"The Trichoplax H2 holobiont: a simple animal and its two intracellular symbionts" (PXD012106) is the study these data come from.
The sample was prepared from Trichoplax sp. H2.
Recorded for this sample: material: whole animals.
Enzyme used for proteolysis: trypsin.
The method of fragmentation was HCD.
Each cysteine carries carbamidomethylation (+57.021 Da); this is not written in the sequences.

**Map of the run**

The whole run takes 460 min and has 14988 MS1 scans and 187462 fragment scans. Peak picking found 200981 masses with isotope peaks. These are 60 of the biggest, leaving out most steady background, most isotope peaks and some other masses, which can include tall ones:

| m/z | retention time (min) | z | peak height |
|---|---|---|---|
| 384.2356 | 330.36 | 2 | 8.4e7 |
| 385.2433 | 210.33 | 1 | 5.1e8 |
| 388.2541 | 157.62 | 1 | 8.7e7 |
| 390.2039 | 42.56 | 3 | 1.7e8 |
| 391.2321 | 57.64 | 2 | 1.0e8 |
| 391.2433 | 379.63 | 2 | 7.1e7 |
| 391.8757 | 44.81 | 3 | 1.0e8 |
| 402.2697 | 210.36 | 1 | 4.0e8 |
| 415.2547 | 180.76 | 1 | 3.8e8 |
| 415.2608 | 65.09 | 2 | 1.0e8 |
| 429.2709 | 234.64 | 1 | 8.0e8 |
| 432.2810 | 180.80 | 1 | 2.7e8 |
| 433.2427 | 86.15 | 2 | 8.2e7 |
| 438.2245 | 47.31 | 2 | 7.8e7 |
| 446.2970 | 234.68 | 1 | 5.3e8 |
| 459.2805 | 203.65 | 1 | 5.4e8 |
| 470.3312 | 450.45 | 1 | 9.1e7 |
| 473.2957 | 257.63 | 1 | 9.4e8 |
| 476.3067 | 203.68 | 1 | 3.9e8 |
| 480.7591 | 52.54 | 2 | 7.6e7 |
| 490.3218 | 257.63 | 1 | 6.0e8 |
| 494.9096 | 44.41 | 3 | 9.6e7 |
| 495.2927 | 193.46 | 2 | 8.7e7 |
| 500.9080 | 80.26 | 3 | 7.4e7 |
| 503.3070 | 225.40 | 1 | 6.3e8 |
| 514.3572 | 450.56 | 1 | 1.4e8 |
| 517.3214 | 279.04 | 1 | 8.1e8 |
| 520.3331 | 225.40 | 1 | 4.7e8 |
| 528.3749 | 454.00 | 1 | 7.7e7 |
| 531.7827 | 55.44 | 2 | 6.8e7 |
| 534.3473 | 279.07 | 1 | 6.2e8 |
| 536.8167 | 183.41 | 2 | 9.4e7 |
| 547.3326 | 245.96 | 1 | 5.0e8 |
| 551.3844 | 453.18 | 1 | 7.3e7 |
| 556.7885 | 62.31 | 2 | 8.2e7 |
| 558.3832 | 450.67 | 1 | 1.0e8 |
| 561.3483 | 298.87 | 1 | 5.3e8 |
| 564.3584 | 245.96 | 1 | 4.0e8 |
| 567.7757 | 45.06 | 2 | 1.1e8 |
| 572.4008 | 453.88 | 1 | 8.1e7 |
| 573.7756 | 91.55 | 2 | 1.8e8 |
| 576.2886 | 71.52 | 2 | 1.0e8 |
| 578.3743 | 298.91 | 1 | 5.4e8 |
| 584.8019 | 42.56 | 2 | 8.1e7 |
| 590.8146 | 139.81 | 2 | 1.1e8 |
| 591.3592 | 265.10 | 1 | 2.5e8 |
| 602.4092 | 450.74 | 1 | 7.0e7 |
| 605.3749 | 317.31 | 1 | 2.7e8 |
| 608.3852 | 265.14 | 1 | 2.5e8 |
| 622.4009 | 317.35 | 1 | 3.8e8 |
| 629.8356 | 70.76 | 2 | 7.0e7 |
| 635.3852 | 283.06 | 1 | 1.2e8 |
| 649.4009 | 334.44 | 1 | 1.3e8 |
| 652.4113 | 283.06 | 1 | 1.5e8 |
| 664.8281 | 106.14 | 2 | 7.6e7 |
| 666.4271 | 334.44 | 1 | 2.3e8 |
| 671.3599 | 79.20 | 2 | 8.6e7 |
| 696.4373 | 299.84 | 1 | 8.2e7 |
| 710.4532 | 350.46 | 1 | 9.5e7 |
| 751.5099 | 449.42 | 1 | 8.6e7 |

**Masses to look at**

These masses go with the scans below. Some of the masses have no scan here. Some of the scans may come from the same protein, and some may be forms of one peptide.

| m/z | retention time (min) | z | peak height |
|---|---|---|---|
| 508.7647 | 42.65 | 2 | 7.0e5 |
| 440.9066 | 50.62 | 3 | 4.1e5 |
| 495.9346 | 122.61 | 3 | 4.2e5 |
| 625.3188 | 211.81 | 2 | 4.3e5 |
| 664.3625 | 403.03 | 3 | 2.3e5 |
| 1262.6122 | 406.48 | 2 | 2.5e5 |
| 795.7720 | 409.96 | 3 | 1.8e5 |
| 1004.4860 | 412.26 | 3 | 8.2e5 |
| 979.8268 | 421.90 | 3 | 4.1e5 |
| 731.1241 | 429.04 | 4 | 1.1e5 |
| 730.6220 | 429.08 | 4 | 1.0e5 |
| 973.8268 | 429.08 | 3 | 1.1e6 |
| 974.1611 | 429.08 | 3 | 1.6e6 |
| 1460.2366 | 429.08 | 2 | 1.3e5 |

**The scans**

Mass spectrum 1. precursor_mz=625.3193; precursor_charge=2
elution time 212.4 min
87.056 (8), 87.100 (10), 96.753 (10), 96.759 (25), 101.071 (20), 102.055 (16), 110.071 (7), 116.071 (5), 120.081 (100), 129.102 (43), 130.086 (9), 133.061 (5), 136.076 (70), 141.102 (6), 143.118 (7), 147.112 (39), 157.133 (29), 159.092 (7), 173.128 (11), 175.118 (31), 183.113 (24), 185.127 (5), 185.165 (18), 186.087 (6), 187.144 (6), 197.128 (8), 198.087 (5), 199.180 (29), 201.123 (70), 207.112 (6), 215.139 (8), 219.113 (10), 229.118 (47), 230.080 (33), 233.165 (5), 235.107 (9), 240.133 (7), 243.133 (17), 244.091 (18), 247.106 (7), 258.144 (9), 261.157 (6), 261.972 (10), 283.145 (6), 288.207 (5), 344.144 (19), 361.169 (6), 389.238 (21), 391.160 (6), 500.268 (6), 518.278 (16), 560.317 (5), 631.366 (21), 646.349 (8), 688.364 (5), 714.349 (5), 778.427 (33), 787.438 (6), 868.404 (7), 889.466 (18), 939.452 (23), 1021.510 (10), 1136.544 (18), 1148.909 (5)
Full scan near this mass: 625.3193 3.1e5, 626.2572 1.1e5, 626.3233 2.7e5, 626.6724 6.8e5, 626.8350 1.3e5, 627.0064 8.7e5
Assignment: LDDQFLELEK
Match confidence: very strong, 99%
Also possible: none
Annotated peaks:
101.071	imm. Q
102.055	imm. E
120.081	imm. F
129.102	y1-H2O
130.086	y1-NH3
147.112	y1
201.123	a2
215.139	int(LE-CO)
229.118	b2
233.165	int(FL-CO)
243.133	int(LE)
244.091	int(DQ)
258.144	y2-H2O
261.157	int(FL)
344.144	b3
389.238	y3
391.160	int(DQF)
500.268	y4-H2O
518.278	y4
631.366	y5
714.349	b6-H2O
778.427	y6
889.466	y7-NH3
1021.510	y8
1136.544	y9

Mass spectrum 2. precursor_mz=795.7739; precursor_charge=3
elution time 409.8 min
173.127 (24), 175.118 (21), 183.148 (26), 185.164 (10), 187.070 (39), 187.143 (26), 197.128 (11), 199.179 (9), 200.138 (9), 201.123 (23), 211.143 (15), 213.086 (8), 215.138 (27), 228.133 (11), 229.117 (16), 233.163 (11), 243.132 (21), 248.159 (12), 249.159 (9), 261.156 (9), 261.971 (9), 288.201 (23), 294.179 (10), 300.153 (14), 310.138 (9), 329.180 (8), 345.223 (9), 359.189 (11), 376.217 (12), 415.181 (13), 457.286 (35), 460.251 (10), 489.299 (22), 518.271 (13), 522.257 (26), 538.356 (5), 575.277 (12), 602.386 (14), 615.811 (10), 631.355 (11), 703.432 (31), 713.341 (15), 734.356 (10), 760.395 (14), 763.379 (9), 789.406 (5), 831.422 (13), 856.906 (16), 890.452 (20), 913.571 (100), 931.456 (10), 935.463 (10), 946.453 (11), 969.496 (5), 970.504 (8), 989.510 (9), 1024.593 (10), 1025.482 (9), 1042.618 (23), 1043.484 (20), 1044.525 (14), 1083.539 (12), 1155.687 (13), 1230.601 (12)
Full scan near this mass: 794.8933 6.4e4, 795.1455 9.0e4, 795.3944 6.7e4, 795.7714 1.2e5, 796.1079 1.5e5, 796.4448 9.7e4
Assignment: DALDANIKQNFLEPLTLLQTK
Match confidence: very strong, 99%
Also possible: none
Annotated peaks:
187.070	b2
248.159	y2
300.153	b3
359.189	y3-NH3
376.217	y3
415.181	b4
457.286	y8++
489.299	y4
518.271	int(KQNF)
538.356	int(PLTLL)
602.386	y5
615.811	b11++
703.432	y6
713.341	b7
913.571	y8
969.496	b9
1024.593	y9-H2O
1042.618	y9
1083.539	b10
1155.687	y10
1230.601	b11

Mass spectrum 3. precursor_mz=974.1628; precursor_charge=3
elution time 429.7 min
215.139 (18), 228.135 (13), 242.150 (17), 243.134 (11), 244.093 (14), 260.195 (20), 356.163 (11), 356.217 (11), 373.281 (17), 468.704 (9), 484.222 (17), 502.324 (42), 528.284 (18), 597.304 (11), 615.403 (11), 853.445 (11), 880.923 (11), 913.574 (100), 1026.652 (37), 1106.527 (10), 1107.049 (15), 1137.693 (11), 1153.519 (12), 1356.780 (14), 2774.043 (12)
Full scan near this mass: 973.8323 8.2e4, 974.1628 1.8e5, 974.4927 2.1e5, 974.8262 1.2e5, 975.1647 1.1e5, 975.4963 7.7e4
Assignment: ELAESGMINLFDNESDQIGQLLELIK as its M+1 isotope
Match confidence: strong, 85%
Also possible: none
Annotated peaks:
215.139	a2
228.135	int(IN)
242.150	int(QI)
243.134	b2
244.093	int(NE)
260.195	y2
356.217	int(LLE)
373.281	y3
502.324	y4
615.403	y5
913.574	y8
1026.652	y9
1137.693	y10-NH3
1356.780	y12

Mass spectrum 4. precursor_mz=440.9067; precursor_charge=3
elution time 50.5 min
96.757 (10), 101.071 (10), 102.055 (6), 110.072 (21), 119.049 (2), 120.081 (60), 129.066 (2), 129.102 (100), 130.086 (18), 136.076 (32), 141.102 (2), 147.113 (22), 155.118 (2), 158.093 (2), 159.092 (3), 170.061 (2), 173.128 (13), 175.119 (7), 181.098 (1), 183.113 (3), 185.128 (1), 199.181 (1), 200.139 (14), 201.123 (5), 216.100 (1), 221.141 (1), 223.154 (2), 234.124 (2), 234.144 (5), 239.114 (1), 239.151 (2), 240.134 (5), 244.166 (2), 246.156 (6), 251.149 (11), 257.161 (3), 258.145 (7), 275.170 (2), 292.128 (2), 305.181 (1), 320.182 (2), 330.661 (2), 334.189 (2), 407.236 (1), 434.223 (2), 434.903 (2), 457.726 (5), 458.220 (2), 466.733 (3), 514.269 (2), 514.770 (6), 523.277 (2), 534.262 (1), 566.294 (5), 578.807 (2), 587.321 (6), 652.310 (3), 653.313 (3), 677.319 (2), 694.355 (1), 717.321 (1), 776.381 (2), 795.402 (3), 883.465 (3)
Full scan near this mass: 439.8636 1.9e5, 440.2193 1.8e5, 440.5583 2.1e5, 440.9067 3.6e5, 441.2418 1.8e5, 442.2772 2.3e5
Assignment: FKLHTQGAYQK
Match confidence: very strong, 99%
Also possible: none
Annotated peaks:
101.071	imm. Q
110.072	imm. H
120.081	imm. F
129.066	int(GA)
129.102	y1-H2O
130.086	y1-NH3
136.076	imm. Y
147.113	y1
223.154	int(LH-CO)
239.114	int(HT)
251.149	int(LH)
257.161	y2-H2O
258.145	y2-NH3
275.170	y2
292.128	int(YQ)
305.181	b5-H2O++
434.903	prec-H2O+++
457.726	y8-H2O++
458.220	y8-NH3++
466.733	y8++
514.269	y9-H2O++
514.770	b9-H2O++
523.277	y9++
566.294	y5
578.807	b10-H2O++
587.321	y10++
677.319	y6-NH3
694.355	y6
795.402	y7
883.465	b8

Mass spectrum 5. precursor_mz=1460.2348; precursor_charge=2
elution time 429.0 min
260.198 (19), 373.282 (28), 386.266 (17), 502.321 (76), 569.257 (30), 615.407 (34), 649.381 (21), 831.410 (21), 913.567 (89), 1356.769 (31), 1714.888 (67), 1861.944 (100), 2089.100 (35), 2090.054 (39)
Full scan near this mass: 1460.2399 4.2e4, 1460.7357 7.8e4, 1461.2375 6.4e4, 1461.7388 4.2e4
Assignment: ELAESGMINLFDNESDQIGQLLELIK
Match confidence: strong, 90%
Also possible: none
Annotated peaks:
260.198	y2
373.282	y3
502.321	y4
569.257	b6-H2O
615.407	y5
913.567	y8
1356.769	y12
1714.888	y15
1861.944	y16
2089.100	y18

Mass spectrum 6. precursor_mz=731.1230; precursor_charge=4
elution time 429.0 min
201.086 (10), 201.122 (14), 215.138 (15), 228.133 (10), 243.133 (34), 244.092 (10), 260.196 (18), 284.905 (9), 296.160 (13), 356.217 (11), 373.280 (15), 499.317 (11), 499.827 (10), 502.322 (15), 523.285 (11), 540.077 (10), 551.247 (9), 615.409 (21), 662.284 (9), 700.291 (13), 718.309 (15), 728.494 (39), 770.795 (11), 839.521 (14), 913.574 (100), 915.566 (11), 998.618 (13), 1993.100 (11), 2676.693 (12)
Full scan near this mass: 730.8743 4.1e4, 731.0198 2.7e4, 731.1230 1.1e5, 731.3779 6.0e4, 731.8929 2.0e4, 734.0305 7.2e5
Assignment: ELAESGMINLFDNESDQIGQLLELIK as its M+2 isotope
Match confidence: strong, 85%
Also possible: none
Annotated peaks:
201.086	int(AE)
215.138	a2
228.133	int(IN)
243.133	b2
244.092	int(NE)
260.196	y2
296.160	b3-H2O
356.217	int(LLE)
373.280	y3
502.322	y4
615.409	y5
700.291	b7-H2O
718.309	b7
728.494	y6
839.521	y7-NH3
913.574	y8

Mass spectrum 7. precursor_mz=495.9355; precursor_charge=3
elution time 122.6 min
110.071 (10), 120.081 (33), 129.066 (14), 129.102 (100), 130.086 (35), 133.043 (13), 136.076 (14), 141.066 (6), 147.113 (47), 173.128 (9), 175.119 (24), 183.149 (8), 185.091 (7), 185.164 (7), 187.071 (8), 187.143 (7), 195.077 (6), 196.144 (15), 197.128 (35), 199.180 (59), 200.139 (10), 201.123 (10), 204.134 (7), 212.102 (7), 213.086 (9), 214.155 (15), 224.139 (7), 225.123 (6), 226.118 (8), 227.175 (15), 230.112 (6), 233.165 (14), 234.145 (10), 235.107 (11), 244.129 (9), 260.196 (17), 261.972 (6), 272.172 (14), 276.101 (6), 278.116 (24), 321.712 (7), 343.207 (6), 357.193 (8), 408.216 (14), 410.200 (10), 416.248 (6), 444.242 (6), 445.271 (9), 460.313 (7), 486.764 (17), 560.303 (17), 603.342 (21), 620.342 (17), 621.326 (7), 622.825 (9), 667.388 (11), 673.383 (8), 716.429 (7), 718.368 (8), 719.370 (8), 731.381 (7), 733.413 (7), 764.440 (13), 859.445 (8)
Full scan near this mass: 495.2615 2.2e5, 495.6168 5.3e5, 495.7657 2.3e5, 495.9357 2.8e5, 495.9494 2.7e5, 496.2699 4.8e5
Assignment: QIADAKDALDANIK
Match confidence: very strong, 99%
Also possible: none
Annotated peaks:
129.102	y1-H2O
130.086	y1-NH3
147.113	y1
214.155	a2
224.139	b2-H2O
225.123	b2-NH3
260.196	y2
410.200	b4-H2O
445.271	y4
560.303	y5
622.825	y12++
673.383	y6
859.445	y8

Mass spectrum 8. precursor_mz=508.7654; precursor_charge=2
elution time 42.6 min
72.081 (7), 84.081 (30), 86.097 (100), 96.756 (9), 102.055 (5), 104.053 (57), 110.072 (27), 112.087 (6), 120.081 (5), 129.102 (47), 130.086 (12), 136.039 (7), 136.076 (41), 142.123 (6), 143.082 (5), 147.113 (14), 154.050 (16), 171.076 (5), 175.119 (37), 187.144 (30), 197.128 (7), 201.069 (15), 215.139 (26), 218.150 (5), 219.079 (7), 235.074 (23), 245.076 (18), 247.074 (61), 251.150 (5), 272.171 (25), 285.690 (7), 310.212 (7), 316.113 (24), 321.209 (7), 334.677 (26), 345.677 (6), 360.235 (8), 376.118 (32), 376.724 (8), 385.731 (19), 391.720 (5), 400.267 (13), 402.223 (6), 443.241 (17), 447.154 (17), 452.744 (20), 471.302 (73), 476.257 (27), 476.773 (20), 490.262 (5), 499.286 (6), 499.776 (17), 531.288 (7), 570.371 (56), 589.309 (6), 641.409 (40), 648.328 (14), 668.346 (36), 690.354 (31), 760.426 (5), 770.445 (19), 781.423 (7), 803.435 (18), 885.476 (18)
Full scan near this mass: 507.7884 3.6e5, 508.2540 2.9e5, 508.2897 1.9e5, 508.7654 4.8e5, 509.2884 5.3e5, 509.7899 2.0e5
Assignment: MDEAVAKPR
Match confidence: very strong, 99%
Also possible: none
Annotated peaks:
72.081	imm. V
84.081	imm. K-NH3
102.055	imm. E
104.053	imm. M
112.087	imm. R-NH3
175.119	y1
219.079	a2
245.076	int(DE)
247.074	b2
272.171	y2
285.690	y5++
316.113	int(DEA)
321.209	y6++
376.118	b3
376.724	y7-H2O++
385.731	y7++
400.267	y3
443.241	y8++
447.154	b4
471.302	y4
570.371	y5
641.409	y6
770.445	y7
885.476	y8

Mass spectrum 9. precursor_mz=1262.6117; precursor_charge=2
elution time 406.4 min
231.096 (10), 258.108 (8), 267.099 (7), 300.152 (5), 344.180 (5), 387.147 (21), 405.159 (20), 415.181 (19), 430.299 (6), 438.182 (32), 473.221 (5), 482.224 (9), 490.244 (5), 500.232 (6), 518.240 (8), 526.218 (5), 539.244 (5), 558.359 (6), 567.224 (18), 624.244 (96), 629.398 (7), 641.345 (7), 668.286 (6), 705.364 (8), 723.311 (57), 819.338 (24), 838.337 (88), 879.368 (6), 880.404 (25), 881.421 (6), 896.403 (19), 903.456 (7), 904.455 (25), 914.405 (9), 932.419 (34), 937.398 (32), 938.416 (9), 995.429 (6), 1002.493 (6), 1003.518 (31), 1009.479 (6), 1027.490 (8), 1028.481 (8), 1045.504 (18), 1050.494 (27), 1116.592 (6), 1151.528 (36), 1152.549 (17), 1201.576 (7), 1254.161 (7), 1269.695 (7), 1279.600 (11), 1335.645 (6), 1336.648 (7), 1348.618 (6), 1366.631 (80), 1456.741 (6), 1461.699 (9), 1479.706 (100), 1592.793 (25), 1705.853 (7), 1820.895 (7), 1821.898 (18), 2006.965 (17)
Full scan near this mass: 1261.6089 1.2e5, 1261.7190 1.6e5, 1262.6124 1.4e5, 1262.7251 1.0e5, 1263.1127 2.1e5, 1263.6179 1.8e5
Assignment: SSTELGEDLILSQTLVDVGECMK
Match confidence: very strong, 99%
Also possible: none
Annotated peaks:
231.096	int(TE)
258.108	b3-H2O
300.152	int(ELG)
344.180	int(TEL)
387.147	b4-H2O
405.159	b4
415.181	int(LGED)
438.182	y3
500.232	b5-H2O
518.240	b5
567.224	y4
624.244	y5
723.311	y6
819.338	b8
838.337	y7
914.405	b9-H2O
932.419	b9
937.398	y8
1027.490	b10-H2O
1045.504	b10
1050.494	y9
1151.528	y10
1279.600	y11
1348.618	y12-H2O
1366.631	y12
1456.741	b14-H2O
1461.699	y13-H2O
1479.706	y13
1592.793	y14
1705.853	y15
1820.895	y16
2006.965	y18

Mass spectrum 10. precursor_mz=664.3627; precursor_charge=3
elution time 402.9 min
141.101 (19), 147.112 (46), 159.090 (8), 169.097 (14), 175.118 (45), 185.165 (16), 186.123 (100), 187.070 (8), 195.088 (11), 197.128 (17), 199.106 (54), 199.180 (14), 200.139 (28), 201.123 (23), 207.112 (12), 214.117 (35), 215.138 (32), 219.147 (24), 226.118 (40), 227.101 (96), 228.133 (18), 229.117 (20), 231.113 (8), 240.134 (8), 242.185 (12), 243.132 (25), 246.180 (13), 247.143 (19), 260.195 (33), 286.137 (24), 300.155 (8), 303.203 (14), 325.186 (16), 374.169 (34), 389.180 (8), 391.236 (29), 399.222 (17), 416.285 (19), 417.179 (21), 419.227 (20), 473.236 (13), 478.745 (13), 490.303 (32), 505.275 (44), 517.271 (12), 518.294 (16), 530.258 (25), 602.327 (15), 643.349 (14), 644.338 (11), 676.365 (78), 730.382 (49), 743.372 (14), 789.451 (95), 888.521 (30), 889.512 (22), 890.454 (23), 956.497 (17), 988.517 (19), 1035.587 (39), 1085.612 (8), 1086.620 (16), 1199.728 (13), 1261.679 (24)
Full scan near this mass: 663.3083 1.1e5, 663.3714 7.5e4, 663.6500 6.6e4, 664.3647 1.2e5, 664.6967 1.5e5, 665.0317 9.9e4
Assignment: NVKYPQPEFVLGEVMIK
Match confidence: very strong, 99%
Also possible: none
Annotated peaks:
147.112	y1
186.123	a2
187.070	int(GE)
199.106	int(PE-CO)
201.123	int(EV-CO)
214.117	b2
219.147	int(FV-CO)
226.118	int(PQ)
227.101	int(PE)
229.117	int(EV)
231.113	int(VM)
242.185	y2-H2O
247.143	int(FV)
260.195	y2
286.137	int(GEV)
300.155	int(LGE)
325.186	b3-NH3
374.169	int(PEF)
389.180	int(YPQ)
391.236	y3
399.222	int(VLGE)
417.179	int(GEVM)
473.236	int(PEFV)
478.745	b8++
490.303	y4
505.275	b4
517.271	int(KYPQ)
518.294	y9++
602.327	b5
676.365	y6
730.382	b6
789.451	y7
888.521	y8
1035.587	y9
1261.679	y11

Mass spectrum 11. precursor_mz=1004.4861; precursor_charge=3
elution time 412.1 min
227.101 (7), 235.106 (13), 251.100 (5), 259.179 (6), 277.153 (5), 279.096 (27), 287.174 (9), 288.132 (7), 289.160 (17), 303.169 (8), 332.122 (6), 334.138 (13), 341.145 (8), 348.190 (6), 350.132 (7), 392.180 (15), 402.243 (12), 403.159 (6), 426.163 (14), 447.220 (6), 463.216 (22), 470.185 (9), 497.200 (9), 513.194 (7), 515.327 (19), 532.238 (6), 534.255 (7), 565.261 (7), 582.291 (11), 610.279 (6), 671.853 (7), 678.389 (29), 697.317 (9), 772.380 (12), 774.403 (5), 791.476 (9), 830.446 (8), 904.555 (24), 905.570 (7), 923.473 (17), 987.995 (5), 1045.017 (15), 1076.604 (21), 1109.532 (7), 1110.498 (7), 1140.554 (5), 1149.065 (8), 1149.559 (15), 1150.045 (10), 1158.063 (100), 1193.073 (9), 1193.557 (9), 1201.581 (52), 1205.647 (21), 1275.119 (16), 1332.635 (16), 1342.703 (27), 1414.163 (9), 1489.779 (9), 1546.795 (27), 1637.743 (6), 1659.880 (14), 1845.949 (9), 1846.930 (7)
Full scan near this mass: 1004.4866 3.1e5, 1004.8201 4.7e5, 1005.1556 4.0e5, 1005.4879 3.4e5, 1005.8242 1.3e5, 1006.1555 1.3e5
Assignment: ALYDFSPENEGELGFHEGDLIYLINR
Match confidence: very strong, 99%
Also possible: none
Annotated peaks:
227.101	int(PE)
235.106	int(FS)
251.100	int(YD-CO)
277.153	int(LY)
279.096	int(YD)
289.160	y2
332.122	int(DFS-H2O)
341.145	int(PEN)
348.190	b3
350.132	int(DFS)
392.180	int(LYD)
402.243	y3
426.163	int(YDF)
447.220	int(ELGF)
463.216	b4
470.185	int(PENE)
513.194	int(YDFS)
515.327	y4
582.291	a5
610.279	b5
671.853	y11++
678.389	y5
697.317	b6
791.476	y6
830.446	y14++
904.555	y7
923.473	y16++
987.995	y17++
1045.017	y18++
1076.604	y9
1109.532	y19++
1149.065	y20-H2O++
1149.559	y20-NH3++
1158.063	y20++
1193.073	y21-NH3++
1201.581	y21++
1205.647	y10
1275.119	y22++
1332.635	y23++
1342.703	y11
1414.163	y24++
1489.779	y12
1546.795	y13
1659.880	y14
1845.949	y16

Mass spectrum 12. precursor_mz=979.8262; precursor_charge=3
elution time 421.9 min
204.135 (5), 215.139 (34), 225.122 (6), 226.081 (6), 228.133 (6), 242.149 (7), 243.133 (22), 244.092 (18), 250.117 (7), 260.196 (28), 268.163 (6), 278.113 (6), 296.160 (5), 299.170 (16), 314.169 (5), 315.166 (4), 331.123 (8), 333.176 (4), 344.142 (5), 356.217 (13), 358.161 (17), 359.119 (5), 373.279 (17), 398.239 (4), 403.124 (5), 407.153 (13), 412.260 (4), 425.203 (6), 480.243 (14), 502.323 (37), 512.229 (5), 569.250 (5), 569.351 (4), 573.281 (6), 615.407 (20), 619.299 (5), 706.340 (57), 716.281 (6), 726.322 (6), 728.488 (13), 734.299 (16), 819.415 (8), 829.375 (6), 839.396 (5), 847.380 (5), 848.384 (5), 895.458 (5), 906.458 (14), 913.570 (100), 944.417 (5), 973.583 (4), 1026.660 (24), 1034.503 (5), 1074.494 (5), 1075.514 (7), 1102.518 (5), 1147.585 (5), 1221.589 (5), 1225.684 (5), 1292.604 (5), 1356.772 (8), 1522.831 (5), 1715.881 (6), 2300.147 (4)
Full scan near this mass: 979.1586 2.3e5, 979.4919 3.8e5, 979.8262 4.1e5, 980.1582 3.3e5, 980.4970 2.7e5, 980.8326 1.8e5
Assignment: ELAESGM[Oxidation]INLFDNESDQIGQLLELIK as its M+2 isotope
Match confidence: strong, 85%
Also possible: ELAESGM[Oxidation]INLFDN[Deamidated]ESDQIGQLLELIK as its M+1 isotope, very weak, 10%
Deamidation and a 13C precursor both add about 1 Da.
Annotated peaks (first sequence):
215.139	a2
225.122	b2-H2O
226.081	int(NE-H2O)
228.133	int(IN)
242.149	int(QI)
243.133	b2
244.092	int(NE)
260.196	y2
296.160	b3-H2O
299.170	int(QIG)
314.169	b3
331.123	int(NES)
356.217	int(LLE)
359.119	int(DNE)
373.279	y3
425.203	b4-H2O
502.323	y4
512.229	b5-H2O
569.250	b6-H2O
569.351	y10-NH3++
615.407	y5
716.281	b7-H2O
728.488	y6
734.299	b7
829.375	b8-H2O
847.380	b8
848.384	b8 M+1
913.570	y8
1026.660	y9
1221.589	b11
1356.772	y12

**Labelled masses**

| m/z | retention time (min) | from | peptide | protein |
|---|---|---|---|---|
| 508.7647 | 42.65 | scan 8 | MDEAVAKPR | Endophilin-A (B3RRQ8) |
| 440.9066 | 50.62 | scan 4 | FKLHTQGAYQK | Endophilin-A (B3RRQ8) |
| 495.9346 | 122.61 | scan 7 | QIADAKDALDANIK | Endophilin-A (B3RRQ8) |
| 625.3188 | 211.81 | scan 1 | LDDQFLELEK | Endophilin-A (B3RRQ8) |
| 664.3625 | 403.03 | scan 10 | NVKYPQPEFVLGEVMIK | Endophilin-A (B3RRQ8) |
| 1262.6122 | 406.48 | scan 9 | SSTELGEDLILSQTLVDVGECMK | Endophilin-A (B3RRQ8) |
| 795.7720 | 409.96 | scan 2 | DALDANIKQNFLEPLTLLQTK | Endophilin-A (B3RRQ8) |
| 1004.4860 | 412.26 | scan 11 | ALYDFSPENEGELGFHEGDLIYLINR | Endophilin-A (B3RRQ8) |
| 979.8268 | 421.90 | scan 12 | ELAESGM[Oxidation]INLFDNESDQIGQLLELIK as its M+2 isotope | Endophilin-A (B3RRQ8) |
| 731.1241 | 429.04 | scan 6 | ELAESGMINLFDNESDQIGQLLELIK as its M+2 isotope | Endophilin-A (B3RRQ8) |
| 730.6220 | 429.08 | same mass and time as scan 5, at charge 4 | ELAESGMINLFDNESDQIGQLLELIK | Endophilin-A (B3RRQ8) |
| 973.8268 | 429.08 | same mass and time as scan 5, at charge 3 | ELAESGMINLFDNESDQIGQLLELIK | Endophilin-A (B3RRQ8) |
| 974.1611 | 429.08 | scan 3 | ELAESGMINLFDNESDQIGQLLELIK as its M+1 isotope | Endophilin-A (B3RRQ8) |
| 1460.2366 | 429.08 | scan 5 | ELAESGMINLFDNESDQIGQLLELIK | Endophilin-A (B3RRQ8) |

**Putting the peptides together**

- Scans 1, 2, 3, 4, 5, 6, 7, 8, 9, 10, 11 and 12: 9 peptides of Endophilin-A (TRIADDRAFT_22026, B3RRQ8, Trichoplax adhaerens). These scans cover residues 29-38, 66-76, 83-149, 198-223, 247-255 and 310-335 of its 364 residues.